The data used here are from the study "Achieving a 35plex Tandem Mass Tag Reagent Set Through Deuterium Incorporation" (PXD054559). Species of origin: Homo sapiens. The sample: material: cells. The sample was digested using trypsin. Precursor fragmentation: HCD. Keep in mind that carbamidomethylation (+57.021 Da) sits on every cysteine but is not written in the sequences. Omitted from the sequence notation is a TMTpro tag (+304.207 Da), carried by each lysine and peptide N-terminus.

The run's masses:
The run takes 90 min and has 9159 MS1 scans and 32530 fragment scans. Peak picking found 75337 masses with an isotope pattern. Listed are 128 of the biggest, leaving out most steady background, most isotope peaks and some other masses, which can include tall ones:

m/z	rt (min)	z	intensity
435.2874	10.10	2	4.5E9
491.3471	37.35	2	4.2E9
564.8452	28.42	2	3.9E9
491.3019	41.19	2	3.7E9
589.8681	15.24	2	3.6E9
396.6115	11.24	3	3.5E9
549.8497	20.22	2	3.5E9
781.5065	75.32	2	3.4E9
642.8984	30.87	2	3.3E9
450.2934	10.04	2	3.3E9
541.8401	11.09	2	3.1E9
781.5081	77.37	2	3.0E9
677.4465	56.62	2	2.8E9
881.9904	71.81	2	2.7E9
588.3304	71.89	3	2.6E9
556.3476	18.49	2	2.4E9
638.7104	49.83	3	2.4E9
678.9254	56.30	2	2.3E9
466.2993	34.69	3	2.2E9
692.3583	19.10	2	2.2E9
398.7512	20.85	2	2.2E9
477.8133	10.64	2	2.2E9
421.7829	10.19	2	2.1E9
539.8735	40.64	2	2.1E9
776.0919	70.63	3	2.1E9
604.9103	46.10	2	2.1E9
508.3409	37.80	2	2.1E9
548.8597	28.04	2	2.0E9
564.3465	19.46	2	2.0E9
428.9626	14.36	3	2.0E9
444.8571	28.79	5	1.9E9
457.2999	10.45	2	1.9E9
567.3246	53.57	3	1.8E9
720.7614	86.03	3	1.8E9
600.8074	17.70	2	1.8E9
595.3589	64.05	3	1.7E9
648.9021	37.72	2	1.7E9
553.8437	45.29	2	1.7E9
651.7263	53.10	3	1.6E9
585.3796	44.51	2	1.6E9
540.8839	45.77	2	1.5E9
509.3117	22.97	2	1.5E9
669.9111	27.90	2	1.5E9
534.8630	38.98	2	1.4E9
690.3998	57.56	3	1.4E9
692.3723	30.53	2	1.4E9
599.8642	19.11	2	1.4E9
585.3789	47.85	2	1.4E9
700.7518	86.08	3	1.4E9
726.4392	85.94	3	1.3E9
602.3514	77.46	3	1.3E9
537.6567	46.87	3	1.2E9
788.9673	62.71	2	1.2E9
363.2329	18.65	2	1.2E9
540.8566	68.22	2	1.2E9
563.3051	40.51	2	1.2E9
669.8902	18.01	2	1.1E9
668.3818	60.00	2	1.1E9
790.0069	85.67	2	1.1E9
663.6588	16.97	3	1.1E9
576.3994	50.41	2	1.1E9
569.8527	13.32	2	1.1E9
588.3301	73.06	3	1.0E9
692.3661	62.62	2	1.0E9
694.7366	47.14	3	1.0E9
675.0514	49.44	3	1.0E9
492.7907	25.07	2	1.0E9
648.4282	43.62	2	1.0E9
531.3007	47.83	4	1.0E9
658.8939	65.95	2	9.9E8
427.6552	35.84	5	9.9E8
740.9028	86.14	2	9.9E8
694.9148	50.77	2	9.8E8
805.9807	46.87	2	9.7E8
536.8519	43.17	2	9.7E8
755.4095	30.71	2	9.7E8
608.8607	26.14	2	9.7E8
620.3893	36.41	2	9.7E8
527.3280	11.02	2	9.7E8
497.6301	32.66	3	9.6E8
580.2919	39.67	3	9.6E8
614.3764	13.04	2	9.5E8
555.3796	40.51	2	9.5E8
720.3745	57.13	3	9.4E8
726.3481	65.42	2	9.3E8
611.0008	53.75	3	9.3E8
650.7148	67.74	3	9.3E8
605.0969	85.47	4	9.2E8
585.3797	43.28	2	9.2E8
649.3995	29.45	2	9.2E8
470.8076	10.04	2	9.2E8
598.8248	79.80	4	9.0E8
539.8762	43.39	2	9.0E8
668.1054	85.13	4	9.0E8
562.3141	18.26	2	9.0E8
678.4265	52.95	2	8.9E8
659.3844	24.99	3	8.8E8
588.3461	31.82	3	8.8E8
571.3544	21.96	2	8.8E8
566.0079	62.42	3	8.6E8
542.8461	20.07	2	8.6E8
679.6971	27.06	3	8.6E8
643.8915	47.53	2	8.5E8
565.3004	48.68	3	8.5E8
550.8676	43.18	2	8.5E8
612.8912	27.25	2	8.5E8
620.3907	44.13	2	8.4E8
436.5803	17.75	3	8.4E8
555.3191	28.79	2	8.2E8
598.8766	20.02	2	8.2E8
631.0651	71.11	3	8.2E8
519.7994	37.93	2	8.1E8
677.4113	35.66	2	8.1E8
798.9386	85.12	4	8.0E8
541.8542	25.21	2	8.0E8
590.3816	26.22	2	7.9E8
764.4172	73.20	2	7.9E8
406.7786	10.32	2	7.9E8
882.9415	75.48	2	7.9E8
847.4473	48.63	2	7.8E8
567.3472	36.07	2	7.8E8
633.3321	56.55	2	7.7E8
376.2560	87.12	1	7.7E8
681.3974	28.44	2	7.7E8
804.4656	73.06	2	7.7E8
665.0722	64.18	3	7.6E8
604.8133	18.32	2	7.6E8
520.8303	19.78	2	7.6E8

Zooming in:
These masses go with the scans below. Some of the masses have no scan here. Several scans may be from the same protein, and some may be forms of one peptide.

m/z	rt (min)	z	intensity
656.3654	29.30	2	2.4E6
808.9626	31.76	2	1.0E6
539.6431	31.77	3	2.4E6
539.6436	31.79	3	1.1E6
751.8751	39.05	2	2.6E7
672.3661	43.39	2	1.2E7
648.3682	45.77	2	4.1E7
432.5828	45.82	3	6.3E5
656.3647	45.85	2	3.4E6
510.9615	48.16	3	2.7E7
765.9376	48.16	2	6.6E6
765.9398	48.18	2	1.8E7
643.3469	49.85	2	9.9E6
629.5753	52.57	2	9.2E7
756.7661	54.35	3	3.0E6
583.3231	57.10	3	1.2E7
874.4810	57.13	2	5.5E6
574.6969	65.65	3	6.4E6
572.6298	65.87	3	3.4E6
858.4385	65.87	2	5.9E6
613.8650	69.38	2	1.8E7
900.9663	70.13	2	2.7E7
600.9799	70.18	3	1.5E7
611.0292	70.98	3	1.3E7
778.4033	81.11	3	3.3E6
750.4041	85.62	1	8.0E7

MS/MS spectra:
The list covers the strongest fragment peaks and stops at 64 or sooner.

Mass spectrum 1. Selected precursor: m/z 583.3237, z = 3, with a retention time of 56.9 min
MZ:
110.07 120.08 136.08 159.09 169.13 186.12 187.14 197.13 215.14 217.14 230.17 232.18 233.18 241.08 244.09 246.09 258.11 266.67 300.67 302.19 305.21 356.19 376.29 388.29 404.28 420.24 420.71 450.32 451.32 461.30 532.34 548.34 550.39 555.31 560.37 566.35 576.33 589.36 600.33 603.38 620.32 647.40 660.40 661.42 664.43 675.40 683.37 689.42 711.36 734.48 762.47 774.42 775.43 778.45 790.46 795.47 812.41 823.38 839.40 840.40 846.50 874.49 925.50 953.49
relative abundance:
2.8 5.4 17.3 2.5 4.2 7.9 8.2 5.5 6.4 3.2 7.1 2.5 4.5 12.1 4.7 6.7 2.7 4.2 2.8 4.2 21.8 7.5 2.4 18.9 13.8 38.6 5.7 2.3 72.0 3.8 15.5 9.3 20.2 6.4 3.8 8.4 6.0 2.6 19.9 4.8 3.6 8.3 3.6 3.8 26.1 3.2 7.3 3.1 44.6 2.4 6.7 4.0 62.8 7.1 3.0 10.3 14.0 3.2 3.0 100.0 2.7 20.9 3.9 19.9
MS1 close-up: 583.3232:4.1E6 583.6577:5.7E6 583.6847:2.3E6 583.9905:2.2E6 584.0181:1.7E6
Ion assignments: y1 +K at 451.32, y2 +V at 550.39, y3 +N at 664.43, y4 +M at 795.47, b1 +D at 420.24, b3 +YQ at 711.36, b4 +E at 840.40, b5 +L at 953.49, y3-NH3 at 647.40, y4-NH3 at 778.45, b4-NH3 at 823.38, a2 at 555.31, a3 at 683.37, a4 at 812.41, a5 at 925.50, internal MN at 246.09, internal QE at 258.11, immonium Y at 136.08, tag ion at 305.21
Peptide candidates: {"DYQELMNVK": "99%"}
Source protein: Keratin, type II cytoskeletal 2 epidermal (KRT2, P35908) (or a close relative), a common contaminant

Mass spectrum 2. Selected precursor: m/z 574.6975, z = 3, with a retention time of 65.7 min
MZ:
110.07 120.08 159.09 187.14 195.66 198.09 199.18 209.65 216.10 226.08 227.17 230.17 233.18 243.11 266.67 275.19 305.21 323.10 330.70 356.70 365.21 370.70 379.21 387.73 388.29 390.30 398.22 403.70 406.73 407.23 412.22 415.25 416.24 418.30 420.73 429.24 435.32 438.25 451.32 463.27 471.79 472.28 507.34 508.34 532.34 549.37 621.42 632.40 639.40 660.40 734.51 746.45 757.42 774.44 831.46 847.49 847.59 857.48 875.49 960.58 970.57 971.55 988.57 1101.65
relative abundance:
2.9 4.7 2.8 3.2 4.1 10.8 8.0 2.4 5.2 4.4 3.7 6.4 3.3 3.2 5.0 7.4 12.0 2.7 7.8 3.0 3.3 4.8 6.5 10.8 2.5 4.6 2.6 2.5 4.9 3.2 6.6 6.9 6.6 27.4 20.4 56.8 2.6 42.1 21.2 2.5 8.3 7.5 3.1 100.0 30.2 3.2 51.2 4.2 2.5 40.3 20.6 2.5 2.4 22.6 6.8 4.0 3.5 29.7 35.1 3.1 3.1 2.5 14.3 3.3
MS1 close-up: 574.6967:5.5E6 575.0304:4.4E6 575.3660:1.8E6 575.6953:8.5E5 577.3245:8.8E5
Ion assignments: y1 +K at 451.32, y2 +G at 508.34, y3 +L at 621.42, y4 +L at 734.51, y5 +L at 847.59, b1 +L at 418.30, b2 +N at 532.34, b3 +Q at 660.40, b4 +N at 774.44, b5 +T at 875.49, b6 +L at 988.57, b7 +L at 1101.65, b4-NH3 at 757.42, b5-H2O at 857.48, b6-H2O at 970.57, b6-NH3 at 971.55, a1 at 390.30, a3 at 632.40, a4 at 746.45, a5 at 847.49, a6 at 960.58, internal NT-H2O at 198.09, internal LL-CO at 199.18, internal NT at 216.10, internal LL at 227.17, internal NQ at 243.11, tag ion at 305.21
Peptide candidates: {"LNQNTLLLGK": "99%"}
Source protein: Alpha/beta-tubulin-N-acetyltransferase 9 (NAT9, Q9BTE0)

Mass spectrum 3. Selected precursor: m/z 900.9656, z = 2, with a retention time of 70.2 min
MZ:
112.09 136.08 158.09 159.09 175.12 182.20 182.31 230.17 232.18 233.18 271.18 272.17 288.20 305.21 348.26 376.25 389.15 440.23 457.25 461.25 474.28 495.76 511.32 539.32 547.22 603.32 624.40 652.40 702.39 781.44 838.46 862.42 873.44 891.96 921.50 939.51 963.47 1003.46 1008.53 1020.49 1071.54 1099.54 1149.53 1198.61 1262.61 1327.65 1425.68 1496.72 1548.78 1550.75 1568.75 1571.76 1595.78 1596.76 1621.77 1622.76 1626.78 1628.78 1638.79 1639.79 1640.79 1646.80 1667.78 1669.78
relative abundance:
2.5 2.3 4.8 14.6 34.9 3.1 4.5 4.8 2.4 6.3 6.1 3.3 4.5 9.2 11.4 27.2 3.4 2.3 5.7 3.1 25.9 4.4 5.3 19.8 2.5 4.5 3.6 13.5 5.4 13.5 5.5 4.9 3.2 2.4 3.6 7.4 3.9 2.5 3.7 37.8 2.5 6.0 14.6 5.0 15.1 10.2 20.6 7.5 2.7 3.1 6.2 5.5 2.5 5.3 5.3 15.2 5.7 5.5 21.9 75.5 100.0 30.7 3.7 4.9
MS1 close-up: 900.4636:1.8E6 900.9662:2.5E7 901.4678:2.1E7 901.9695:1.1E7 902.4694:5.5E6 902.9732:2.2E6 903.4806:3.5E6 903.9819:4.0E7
Ion assignments: y1 +R at 175.12, y2 +L at 288.20, y3 +W at 474.28, y4 +E at 603.32, y5 +V at 702.39, y6 +C at 862.42, y7 +T at 963.47, y8 +G at 1020.49, y9 +E at 1149.53, y10 +L at 1262.61, y11 +Y at 1425.68, b1 +A at 376.25, b2 +Y at 539.32, b3 +L at 652.40, b4 +E at 781.44, b5 +G at 838.46, b6 +T at 939.51, b7 +C at 1099.54, b8 +V at 1198.61, b9 +E at 1327.65, y1-NH3 at 158.09, y2-NH3 at 271.18, y3-NH3 at 457.25, y8-NH3 at 1003.46, b6-H2O at 921.50, a1 at 348.26, a2 at 511.32, a3 at 624.40, a7 at 1071.54, p-H2O^2 at 891.96, internal CVE at 389.15, immonium R-NH3 at 112.09, immonium Y at 136.08, immonium W at 159.09, tag ion at 305.21
Peptide candidates: {"AYLEGTCVEWLR": "99%"}
Source protein: HLA class I histocompatibility antigen, C alpha chain (HLA-C, P10321)

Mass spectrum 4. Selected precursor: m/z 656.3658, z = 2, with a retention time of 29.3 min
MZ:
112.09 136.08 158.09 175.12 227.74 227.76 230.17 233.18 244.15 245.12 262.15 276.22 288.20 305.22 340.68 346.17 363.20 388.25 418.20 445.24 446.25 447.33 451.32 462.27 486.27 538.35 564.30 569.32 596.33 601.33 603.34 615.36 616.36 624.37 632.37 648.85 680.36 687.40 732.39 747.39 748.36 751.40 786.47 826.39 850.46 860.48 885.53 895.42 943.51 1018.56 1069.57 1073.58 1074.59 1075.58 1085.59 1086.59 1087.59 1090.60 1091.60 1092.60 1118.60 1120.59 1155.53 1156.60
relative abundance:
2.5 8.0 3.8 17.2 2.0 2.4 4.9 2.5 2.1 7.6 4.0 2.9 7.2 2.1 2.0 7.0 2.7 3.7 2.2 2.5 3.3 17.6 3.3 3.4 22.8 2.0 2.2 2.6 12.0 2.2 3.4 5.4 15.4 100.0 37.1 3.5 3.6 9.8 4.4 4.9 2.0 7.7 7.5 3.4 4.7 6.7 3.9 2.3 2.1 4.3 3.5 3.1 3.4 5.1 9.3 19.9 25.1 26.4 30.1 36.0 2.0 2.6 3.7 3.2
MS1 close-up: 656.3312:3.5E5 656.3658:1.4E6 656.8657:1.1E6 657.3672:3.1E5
Ion assignments: y1 +R at 175.12, y2 +S at 262.15, y3 +T at 363.20, y4 +V at 462.27, y6 +AV at 632.37, y7 +D at 747.39, y8 +I at 860.48, b3 +M[+15.9949]ID at 680.36, b4 +A at 751.40, b5 +V at 850.46, y1-NH3 at 158.09, y2-NH3 at 245.12, y3-NH3 at 346.17, y4-NH3 at 445.24, b3-CH4SO at 616.36, b4-CH4SO at 687.40, b5-CH4SO at 786.47, b6-CH4SO at 885.53, p-CH4SO^2 at 624.37, immonium R-NH3 at 112.09, tag ion at 305.22
Peptide candidates: {"M[+15.9949]IDAVVTSR": "99%"}
Source protein: Protein PAT1 homolog 1 (PATL1, Q86TB9)

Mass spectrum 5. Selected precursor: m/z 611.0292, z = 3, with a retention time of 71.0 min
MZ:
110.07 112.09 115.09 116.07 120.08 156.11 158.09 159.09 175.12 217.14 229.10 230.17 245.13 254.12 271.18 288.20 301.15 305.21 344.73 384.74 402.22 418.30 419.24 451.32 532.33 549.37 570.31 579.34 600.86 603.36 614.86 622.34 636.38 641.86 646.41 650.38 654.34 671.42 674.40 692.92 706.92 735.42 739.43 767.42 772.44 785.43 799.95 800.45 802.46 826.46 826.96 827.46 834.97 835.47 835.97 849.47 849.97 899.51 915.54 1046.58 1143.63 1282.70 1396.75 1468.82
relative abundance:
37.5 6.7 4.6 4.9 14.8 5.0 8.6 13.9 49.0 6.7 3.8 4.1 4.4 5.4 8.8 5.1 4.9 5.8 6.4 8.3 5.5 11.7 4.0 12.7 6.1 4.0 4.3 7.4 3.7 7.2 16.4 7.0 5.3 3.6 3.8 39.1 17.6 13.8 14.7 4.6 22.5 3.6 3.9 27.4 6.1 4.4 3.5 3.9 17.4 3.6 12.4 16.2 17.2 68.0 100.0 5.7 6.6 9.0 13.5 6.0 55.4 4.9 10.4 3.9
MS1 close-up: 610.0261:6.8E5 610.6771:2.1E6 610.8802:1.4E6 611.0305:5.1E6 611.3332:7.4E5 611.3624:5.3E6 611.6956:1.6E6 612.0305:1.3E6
Ion assignments: y1 +R at 175.12, y2 +L at 288.20, y3 +M at 419.24, y4 +L at 532.33, y5 +A at 603.36, y6 +A at 674.40, y7 +Q at 802.46, y8 +L at 915.54, y9 +M at 1046.58, y10 +P at 1143.63, b1 +I at 418.30, b3^2 +NR at 344.73, b7^2 at 579.34, b8^2 +A at 614.86, b9^2 +A at 650.38, b10^2 +L at 706.92, b11^2 +M at 772.44, y1-NH3 at 158.09, y2-NH3 at 271.18, y3-NH3 at 402.22, y7-NH3 at 785.43, y12-NH3 at 1396.75, b3-NH3 at 671.42, b4-NH3^2 at 384.74, b5-NH3 at 899.51, internal ML-CO at 217.14, internal PM at 229.10, internal ML at 245.13, immonium R-NH3 at 112.09, tag ion at 305.21
Peptide candidates: {"INRPMLQAALMLR": "99%"}
Source protein: Bifunctional epoxide hydrolase 2 (EPHX2, P34913)

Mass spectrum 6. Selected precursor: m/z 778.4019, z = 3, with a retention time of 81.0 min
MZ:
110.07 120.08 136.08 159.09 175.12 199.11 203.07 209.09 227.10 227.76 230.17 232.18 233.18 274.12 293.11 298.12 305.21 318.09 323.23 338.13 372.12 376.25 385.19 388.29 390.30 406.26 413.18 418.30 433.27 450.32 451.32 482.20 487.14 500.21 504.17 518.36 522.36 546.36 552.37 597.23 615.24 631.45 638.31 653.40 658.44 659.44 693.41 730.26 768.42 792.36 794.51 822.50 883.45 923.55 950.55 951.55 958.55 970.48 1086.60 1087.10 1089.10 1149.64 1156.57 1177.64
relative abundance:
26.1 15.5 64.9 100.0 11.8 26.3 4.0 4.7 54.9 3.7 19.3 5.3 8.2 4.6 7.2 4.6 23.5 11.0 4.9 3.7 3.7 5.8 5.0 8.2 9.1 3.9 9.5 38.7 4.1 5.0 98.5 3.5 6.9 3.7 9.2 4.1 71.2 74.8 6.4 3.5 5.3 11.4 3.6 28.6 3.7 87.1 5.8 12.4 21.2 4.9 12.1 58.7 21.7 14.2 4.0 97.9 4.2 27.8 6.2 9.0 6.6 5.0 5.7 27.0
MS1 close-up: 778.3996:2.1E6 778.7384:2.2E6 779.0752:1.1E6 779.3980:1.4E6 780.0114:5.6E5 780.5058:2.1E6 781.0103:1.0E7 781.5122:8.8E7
Ion assignments: y1 +K at 451.32, y2 +A at 522.36, y3 +M at 653.40, y4 +D at 768.42, y5 +D at 883.45, y6 +S at 970.48, y7 +W at 1156.57, b1 +L at 418.30, b2 +Q at 546.36, b3 +L at 659.44, b4 +Y at 822.50, b5 +E at 951.55, b7 +PE at 1177.64, a1 at 390.30, a2 at 518.36, a3 at 631.45, a4 at 794.51, a5 at 923.55, a7 at 1149.64, internal EP-CO at 199.11, internal SD at 203.07, internal EP-H2O at 209.09, internal EP at 227.10, internal WS at 274.12, internal YE at 293.11, internal SDD at 318.09, internal PEW at 413.18, internal PEWS at 500.21, internal WSDD at 504.17, internal PEWSD at 615.24, internal PEWSDD at 730.26, immonium Y at 136.08, immonium W at 159.09, tag ion at 305.21
Peptide candidates: {"LQLYEPEWSDDMAK": "99%"}
Source protein: Neuron navigator 1 (NAV1, Q8NEY1)

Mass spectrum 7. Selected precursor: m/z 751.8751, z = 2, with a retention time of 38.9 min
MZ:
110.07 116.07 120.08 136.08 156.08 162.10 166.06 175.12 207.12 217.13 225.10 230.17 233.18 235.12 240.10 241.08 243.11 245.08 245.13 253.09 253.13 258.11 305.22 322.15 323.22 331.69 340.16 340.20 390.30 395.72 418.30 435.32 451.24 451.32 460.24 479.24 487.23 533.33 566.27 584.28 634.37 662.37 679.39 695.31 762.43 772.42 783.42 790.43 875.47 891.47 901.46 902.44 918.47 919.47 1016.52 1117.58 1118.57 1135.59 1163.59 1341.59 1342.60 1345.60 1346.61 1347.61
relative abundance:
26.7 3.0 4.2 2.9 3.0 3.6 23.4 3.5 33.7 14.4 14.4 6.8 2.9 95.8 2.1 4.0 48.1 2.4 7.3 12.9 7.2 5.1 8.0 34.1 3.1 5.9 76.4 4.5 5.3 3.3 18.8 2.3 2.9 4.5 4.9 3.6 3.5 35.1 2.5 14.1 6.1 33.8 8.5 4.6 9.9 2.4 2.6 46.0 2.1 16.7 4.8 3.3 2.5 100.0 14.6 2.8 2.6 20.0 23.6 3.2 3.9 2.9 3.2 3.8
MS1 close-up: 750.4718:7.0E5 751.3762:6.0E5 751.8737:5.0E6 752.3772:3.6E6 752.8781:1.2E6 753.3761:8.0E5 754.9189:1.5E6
Ion assignments: y2 +HS at 243.11, y3 +P at 340.16, y4 +F at 487.23, y5 +P at 584.28, b1 +L at 418.30, b2 +D at 533.33, b3 +E at 662.37, b4 +Q at 790.43, b5 +E at 919.47, b6 +P at 1016.52, b7 +F at 1163.59, y2-H2O at 225.10, y3-H2O at 322.15, y5-H2O at 566.27, y6-H2O at 695.31, b4-H2O at 772.42, b5-H2O at 901.46, b5-NH3 at 902.44, a1 at 390.30, a3 at 634.37, a4 at 762.43, a5 at 891.47, a7 at 1135.59, internal PH-CO at 207.12, internal PF-CO at 217.13, internal PH at 235.12, internal EQ-H2O at 240.10, internal DE at 245.08, internal PF at 245.13, internal EQ at 258.11, internal PFPH at 479.24, immonium H at 110.07, immonium F at 120.08, tag ion at 305.22
Peptide candidates: {"LDEQEPFPHS": "99%"}
Source protein: Glutamyl-tRNA(Gln) amidotransferase subunit C, mitochondrial (GATC, O43716)

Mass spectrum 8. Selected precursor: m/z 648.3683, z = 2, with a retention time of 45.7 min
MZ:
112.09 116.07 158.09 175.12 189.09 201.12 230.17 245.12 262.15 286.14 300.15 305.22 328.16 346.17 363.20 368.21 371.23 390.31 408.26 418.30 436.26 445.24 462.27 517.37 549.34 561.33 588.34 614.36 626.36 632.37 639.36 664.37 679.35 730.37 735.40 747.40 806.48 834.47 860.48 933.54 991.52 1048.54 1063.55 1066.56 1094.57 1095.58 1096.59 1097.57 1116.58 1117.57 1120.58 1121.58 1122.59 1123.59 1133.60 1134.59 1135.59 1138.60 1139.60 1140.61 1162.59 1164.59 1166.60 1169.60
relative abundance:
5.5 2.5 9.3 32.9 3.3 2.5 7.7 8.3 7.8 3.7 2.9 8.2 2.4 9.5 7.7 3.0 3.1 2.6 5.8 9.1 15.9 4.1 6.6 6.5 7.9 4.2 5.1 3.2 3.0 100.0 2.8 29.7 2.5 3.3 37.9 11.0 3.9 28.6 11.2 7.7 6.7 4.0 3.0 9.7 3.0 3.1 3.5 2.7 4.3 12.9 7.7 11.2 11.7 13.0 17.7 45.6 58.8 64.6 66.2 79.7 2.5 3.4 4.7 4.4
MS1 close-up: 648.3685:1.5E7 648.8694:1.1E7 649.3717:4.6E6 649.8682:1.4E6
Relative to scan 4, this peptide measures about 16.00 Da lighter. Shared peaks include scan 4's y1, y2, y3, y4, y6, y7 and y8. Shifted by that mass: scan 4's b3 to 664.37, b4 to 735.40, b5 to 834.47.
Ion assignments: y1 +R at 175.12, y2 +S at 262.15, y3 +T at 363.20, y4 +V at 462.27, y5 +V at 561.33, y6 +A at 632.37, y7 +D at 747.40, y8 +I at 860.48, b1 +M at 436.26, b2 +I at 549.34, b3 +D at 664.37, b4 +A at 735.40, b5 +V at 834.47, b6 +V at 933.54, y1-NH3 at 158.09, y2-NH3 at 245.12, y3-NH3 at 346.17, y4-NH3 at 445.24, y6-H2O at 614.36, y7-NH3 at 730.37, a1 at 408.26, a5 at 806.48, p-H2O^2 at 639.36, internal TS at 189.09, internal VT at 201.12, internal DAV at 286.14, internal IDA at 300.15, internal AVVT at 371.23, immonium R-NH3 at 112.09, tag ion at 305.22
Peptide candidates: {"MIDAVVTSR": "99%"}
Source protein: Protein PAT1 homolog 1 (PATL1, Q86TB9)

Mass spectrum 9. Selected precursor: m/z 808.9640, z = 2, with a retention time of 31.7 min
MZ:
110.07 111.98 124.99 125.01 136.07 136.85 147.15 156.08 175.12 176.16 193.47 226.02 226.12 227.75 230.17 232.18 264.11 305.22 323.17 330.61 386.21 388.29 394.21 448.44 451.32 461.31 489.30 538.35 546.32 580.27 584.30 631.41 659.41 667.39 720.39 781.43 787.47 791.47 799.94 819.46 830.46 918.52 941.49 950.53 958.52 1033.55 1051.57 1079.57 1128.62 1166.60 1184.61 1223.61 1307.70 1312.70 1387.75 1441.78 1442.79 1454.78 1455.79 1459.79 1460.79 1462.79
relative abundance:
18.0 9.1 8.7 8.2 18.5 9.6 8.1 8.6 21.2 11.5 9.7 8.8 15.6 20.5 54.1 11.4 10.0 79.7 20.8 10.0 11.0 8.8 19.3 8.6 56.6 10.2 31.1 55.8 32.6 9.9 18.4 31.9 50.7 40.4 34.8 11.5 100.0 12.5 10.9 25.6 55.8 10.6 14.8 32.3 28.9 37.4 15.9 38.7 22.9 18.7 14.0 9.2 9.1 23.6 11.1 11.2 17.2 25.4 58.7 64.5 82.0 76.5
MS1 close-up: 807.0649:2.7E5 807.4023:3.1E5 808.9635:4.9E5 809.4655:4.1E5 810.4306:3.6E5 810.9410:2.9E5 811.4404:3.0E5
Ion assignments: y1 +K at 451.32, y2 +S at 538.35, y3 +E at 667.39, y4 +Y at 830.46, y5 +Q at 958.52, y7 +GL at 1128.62, b2 +PS at 489.30, b3 +G at 546.32, b4 +L at 659.41, b5 +Q at 787.47, b6 +Y at 950.53, b7 +E at 1079.57, b8 +S at 1166.60, y5-NH3 at 941.49, a2 at 461.31, a4 at 631.41, a7 at 1051.57, immonium Y at 136.07, tag ion at 305.22
Peptide candidates: {"PSGLQYESK": "99%"}
Source protein: BRD4-interacting chromatin-remodeling complex-associated protein (BICRA, Q9NZM4)

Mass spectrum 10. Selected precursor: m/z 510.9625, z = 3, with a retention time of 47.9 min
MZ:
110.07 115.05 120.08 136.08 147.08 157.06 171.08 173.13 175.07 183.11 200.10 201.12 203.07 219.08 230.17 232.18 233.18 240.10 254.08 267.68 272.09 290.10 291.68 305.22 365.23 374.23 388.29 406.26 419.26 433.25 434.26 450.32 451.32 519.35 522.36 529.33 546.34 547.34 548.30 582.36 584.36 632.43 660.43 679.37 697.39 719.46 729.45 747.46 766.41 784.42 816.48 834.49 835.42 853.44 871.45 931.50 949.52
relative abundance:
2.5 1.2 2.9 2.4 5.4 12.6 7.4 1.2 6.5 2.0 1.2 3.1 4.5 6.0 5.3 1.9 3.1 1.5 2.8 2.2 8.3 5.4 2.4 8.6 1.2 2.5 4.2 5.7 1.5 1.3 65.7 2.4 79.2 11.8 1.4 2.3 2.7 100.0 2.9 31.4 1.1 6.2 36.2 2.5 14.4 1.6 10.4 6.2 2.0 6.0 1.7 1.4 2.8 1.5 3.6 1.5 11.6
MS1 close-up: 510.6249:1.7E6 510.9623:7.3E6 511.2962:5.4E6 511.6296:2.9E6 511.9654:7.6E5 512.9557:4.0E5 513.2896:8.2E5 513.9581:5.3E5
Ion assignments: y1 +K at 451.32, y2 +M at 582.36, y2^2 at 291.68, y3 +D at 697.39, y4 +S at 784.42, y5 +S at 871.45, b1 +E at 434.26, b2 +L at 547.34, b3 +L at 660.43, b4 +S at 747.46, b5 +S at 834.49, b6 +D at 949.52, y3-H2O at 679.37, y4-H2O at 766.41, y5-H2O at 853.44, b2-H2O at 529.33, b4-H2O at 729.45, b5-H2O at 816.48, b6-H2O at 931.50, a1 at 406.26, a2 at 519.35, a3 at 632.43, a4 at 719.46, internal SS-CO at 147.08, internal SS-H2O at 157.06, internal LS-CO at 173.13, internal SS at 175.07, internal LS-H2O at 183.11, internal LS at 201.12, internal SD at 203.07, internal SSD-H2O at 272.09, internal SSD at 290.10, tag ion at 305.22
Peptide candidates: {"ELLSSDMK": "99%"}
Source protein: Ribosomal oxygenase 2 (RIOX2, Q8IUF8)

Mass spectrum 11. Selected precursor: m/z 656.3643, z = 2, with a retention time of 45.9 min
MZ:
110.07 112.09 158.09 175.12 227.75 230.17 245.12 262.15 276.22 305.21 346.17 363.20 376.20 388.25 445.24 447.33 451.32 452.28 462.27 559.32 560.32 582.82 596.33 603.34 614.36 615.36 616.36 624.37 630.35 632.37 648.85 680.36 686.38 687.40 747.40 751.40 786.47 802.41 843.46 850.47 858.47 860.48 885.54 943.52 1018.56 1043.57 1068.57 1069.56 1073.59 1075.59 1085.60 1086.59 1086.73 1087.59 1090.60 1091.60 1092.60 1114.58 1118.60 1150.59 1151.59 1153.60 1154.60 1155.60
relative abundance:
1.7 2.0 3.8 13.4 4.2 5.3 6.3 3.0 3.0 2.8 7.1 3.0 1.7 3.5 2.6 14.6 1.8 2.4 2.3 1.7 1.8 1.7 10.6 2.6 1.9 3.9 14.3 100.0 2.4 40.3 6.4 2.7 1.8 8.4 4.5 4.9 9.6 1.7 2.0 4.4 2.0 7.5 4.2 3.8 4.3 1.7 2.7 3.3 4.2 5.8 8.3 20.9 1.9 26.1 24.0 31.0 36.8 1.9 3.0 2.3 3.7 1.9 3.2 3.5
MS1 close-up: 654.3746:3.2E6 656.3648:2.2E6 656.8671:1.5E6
Same precursor as scan 4, but 17 min later. Recurring here: that scan's b5, y1, y2, y3, y4, y6, y7 and y8.
Ion assignments: y1 +R at 175.12, y2 +S at 262.15, y3 +T at 363.20, y4 +V at 462.27, y6 +AV at 632.37, y7 +D at 747.40, y8 +I at 860.48, b3 +M[+15.9949]ID at 680.36, b4 +A at 751.40, b5 +V at 850.47, y1-NH3 at 158.09, y2-NH3 at 245.12, y3-NH3 at 346.17, y4-NH3 at 445.24, y6-H2O at 614.36, y8-NH3 at 843.46, b3-CH4SO at 616.36, b4-CH4SO at 687.40, b5-CH4SO at 786.47, b6-CH4SO at 885.54, p-CH4SO^2 at 624.37, immonium R-NH3 at 112.09, tag ion at 305.21
Peptide candidates: {"M[+15.9949]IDAVVTSR": "99%"}
Source protein: Protein PAT1 homolog 1 (PATL1, Q86TB9)

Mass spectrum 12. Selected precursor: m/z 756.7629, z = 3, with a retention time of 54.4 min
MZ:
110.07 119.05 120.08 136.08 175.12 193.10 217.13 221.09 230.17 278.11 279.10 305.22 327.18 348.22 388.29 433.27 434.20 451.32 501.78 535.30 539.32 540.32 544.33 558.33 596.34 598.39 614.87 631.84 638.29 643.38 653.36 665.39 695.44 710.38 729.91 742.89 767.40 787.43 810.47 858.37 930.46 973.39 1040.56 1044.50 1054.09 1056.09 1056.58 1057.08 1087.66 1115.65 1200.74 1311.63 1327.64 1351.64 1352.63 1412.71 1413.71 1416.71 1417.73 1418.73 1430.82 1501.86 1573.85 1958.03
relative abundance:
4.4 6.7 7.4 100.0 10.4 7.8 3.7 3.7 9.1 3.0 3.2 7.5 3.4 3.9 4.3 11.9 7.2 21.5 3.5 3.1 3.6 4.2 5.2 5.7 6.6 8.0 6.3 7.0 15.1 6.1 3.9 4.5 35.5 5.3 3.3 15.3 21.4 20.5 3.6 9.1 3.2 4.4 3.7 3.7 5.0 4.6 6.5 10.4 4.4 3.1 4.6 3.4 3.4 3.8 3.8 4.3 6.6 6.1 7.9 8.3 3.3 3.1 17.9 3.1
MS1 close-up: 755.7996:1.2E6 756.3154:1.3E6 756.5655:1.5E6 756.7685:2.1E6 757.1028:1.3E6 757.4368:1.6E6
Ion assignments: y1 +K at 451.32, y2 +F at 598.39, y3 +P at 695.44, y3^2 at 348.22, y4 +D at 810.47, y6 +TE at 1040.56, b7^2 at 501.78, b8 +I at 1115.65, b8^2 at 558.33, b9^2 +I at 614.87, b10^2 +T at 665.39, b11^2 +E at 729.91, b12 +D at 1573.85, b12^2 at 787.43, b3-NH3 at 643.38, a8 at 1087.66, immonium F at 120.08, tag ion at 305.22
Peptide candidates: {"AQRPSGTIITEDPFK": "99%"}
Source protein: Ubiquitin thioesterase ZRANB1 (ZRANB1, Q9UGI0)

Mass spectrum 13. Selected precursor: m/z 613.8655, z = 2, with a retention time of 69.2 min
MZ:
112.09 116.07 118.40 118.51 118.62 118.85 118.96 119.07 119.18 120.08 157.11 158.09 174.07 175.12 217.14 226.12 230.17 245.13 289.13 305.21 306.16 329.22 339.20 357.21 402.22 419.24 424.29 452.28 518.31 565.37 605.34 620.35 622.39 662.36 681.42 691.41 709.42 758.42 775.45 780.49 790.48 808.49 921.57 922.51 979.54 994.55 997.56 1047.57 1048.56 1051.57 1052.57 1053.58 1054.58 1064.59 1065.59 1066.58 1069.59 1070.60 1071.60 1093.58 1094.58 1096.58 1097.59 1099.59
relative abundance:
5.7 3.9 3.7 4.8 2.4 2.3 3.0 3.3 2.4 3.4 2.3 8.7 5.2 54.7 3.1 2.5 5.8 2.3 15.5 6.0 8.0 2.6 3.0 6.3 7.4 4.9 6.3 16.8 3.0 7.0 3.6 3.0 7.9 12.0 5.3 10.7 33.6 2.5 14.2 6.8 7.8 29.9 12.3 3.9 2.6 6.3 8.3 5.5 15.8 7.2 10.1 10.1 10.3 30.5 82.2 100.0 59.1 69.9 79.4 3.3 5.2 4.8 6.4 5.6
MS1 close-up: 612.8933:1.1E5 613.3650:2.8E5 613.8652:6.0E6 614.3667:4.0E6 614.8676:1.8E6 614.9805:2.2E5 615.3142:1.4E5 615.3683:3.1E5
Ion assignments: y1 +R at 175.12, y2 +M at 306.16, y3 +I at 419.24, y4 +V at 518.31, y5 +S at 605.34, y6 +G at 662.36, y7 +L at 775.45, b1 +F at 452.28, b2 +L at 565.37, b3 +G at 622.39, b4 +S at 709.42, b5 +V at 808.49, b6 +I at 921.57, y1-H2O at 157.11, y1-NH3 at 158.09, y2-NH3 at 289.13, y3-NH3 at 402.22, y7-NH3 at 758.42, b4-H2O at 691.41, b5-H2O at 790.48, a1 at 424.29, a4 at 681.42, a5 at 780.49, internal LGSV at 357.21, immonium R-NH3 at 112.09, immonium F at 120.08, tag ion at 305.21
Peptide candidates: {"FLGSVIMR": "99%"}
Source protein: Mediator of RNA polymerase II transcription subunit 14 (MED14, O60244)

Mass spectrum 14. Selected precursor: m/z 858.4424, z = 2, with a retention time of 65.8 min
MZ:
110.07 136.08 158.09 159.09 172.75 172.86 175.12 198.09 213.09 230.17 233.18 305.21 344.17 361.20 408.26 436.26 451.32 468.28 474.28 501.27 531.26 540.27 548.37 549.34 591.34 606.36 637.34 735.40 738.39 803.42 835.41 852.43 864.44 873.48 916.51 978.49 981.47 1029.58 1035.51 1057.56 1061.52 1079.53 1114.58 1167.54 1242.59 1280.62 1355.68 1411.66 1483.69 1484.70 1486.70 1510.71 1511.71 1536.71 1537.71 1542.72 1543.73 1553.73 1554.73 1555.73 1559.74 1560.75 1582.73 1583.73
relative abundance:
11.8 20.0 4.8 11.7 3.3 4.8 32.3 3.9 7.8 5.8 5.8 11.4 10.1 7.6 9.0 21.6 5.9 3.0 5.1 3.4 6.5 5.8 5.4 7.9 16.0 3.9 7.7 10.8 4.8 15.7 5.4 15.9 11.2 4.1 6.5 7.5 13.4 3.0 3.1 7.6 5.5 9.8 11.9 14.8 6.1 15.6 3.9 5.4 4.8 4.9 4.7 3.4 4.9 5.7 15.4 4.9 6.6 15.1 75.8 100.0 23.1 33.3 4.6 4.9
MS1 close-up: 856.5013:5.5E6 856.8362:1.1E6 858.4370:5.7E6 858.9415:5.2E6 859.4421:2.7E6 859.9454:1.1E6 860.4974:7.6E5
Ion assignments: y1 +R at 175.12, y2 +W at 361.20, y3 +L at 474.28, y4 +Y at 637.34, y5 +T at 738.39, y6 +N at 852.43, y7 +E at 981.47, y9 +GE at 1167.54, y10 +L at 1280.62, b1 +M at 436.26, b2 +L at 549.34, b3 +G at 606.36, b4 +E at 735.40, b5 +E at 864.44, b6 +N at 978.49, b7 +T at 1079.53, b8 +Y at 1242.59, b9 +L at 1355.68, y1-NH3 at 158.09, y2-NH3 at 344.17, y6-NH3 at 835.41, b7-H2O at 1061.52, a1 at 408.26, immonium Y at 136.08, immonium W at 159.09, tag ion at 305.21
Peptide candidates: {"MLGEENTYLWR": "99%"}
Source protein: Solute carrier family 25 member 3 (SLC25A3, Q00325)

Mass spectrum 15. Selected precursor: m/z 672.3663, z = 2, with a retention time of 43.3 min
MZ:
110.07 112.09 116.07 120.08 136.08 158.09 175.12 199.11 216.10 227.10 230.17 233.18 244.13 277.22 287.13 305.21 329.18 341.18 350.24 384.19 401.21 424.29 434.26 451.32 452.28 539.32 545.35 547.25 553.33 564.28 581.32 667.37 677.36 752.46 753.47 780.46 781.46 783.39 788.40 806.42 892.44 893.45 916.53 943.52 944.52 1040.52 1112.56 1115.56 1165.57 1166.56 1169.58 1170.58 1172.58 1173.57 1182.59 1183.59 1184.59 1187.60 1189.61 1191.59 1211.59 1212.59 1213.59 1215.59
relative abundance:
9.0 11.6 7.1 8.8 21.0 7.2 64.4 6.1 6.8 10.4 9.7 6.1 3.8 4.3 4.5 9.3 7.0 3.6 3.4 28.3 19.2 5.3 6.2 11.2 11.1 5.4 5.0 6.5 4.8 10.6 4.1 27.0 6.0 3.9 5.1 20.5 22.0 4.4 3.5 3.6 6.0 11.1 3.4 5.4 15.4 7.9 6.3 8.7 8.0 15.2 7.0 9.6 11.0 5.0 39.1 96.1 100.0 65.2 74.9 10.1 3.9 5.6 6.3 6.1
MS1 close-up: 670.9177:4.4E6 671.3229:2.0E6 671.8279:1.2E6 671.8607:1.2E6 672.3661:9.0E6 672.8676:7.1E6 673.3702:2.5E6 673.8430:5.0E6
Ion assignments: y1 +R at 175.12, y3 +PE at 401.21, y4 +Y at 564.28, y5 +L at 677.36, y7 +SQ at 892.44, b1 +F at 452.28, b2 +S at 539.32, b3 +Q at 667.37, b4 +L at 780.46, b5 +Y at 943.52, y1-NH3 at 158.09, y2-NH3 at 287.13, y3-NH3 at 384.19, y4-NH3 at 547.25, y6-NH3 at 788.40, a1 at 424.29, a4 at 752.46, internal SQL at 329.18, immonium R-NH3 at 112.09, immonium F at 120.08, immonium Y at 136.08, tag ion at 305.21
Peptide candidates: {"FSQLYPER": "99%"}
Source protein: Lanosterol synthase (LSS, P48449)

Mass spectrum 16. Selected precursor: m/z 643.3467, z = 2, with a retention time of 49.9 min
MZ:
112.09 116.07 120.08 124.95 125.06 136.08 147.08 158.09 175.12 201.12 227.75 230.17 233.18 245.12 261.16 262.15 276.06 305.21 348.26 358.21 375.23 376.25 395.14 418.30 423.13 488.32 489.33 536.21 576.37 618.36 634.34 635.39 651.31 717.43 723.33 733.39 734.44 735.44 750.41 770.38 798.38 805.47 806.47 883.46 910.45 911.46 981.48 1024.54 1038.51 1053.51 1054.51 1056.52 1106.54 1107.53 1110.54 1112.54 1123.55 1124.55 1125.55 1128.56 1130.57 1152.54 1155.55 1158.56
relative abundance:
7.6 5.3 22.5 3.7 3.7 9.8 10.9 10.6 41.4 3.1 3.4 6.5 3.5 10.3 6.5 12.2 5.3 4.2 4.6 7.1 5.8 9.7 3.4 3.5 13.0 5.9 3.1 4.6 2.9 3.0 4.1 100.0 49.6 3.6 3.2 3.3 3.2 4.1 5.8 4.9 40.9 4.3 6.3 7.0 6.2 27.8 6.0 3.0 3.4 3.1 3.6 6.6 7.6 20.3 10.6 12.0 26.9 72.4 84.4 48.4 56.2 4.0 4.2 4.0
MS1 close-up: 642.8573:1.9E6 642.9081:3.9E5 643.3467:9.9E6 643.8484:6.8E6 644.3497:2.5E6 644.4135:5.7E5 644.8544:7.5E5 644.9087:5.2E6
Ion assignments: y1 +R at 175.12, y2 +S at 262.15, y3 +L at 375.23, y4 +L at 488.32, y5 +F at 635.39, y6 +D at 750.41, y7 +C at 910.45, b1 +A at 376.25, b3 +CD at 651.31, b4 +F at 798.38, b5 +L at 911.46, b6 +L at 1024.54, y1-NH3 at 158.09, y2-NH3 at 245.12, y3-NH3 at 358.21, y5-NH3 at 618.36, y6-NH3 at 733.39, a1 at 348.26, a4 at 770.38, a5 at 883.46, p-H2O^2 at 634.34, internal LS at 201.12, internal FL at 261.16, internal CD at 276.06, internal CDF at 423.13, internal CDFL at 536.21, immonium R-NH3 at 112.09, immonium F at 120.08, tag ion at 305.21
Peptide candidates: {"ACDFLLSR": "99%"}
Source protein: Lanosterol synthase (LSS, P48449)

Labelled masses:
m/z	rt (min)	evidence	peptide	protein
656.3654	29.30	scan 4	M[+15.9949]IDAVVTSR	PATL1
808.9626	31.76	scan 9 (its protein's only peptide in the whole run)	PSGLQYESK	BICRA (rests on one peptide)
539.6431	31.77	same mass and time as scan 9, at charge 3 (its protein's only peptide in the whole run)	PSGLQYESK	BICRA (rests on one peptide)
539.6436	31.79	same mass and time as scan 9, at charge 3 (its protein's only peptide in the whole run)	PSGLQYESK	BICRA (rests on one peptide)
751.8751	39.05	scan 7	LDEQEPFPHS	GATC
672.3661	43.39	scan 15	FSQLYPER	LSS
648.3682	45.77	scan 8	MIDAVVTSR	PATL1
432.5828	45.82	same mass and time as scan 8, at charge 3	MIDAVVTSR	PATL1
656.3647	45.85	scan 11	M[+15.9949]IDAVVTSR	PATL1
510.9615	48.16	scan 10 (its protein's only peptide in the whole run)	ELLSSDMK	RIOX2 (rests on one peptide)
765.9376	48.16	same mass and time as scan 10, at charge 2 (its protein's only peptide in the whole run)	ELLSSDMK	RIOX2 (rests on one peptide)
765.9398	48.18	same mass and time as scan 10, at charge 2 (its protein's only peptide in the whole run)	ELLSSDMK	RIOX2 (rests on one peptide)
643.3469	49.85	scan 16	ACDFLLSR	LSS
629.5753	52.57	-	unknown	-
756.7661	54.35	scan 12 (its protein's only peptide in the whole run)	AQRPSGTIITEDPFK	ZRANB1 (rests on one peptide)
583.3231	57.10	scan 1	DYQELMNVK	KRT2 (or a close relative), a contaminant
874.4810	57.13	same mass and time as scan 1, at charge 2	DYQELMNVK	KRT2 (or a close relative), a contaminant
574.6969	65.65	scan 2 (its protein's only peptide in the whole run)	LNQNTLLLGK	NAT9 (rests on one peptide)
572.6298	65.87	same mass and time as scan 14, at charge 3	MLGEENTYLWR	SLC25A3
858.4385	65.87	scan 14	MLGEENTYLWR	SLC25A3
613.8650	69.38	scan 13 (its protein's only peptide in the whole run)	FLGSVIMR	MED14 (rests on one peptide)
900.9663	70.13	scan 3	AYLEGTCVEWLR	HLA-C
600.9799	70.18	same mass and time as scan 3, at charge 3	AYLEGTCVEWLR	HLA-C
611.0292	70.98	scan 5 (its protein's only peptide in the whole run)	INRPMLQAALMLR	EPHX2 (rests on one peptide)
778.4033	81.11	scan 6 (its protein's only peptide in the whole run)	LQLYEPEWSDDMAK	NAV1 (rests on one peptide)
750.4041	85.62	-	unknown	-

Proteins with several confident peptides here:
- Scans 15 and 16: 2 peptides of Lanosterol synthase (LSS, P48449). These scans cover residues 615-622 and 719-726 of its 732 residues.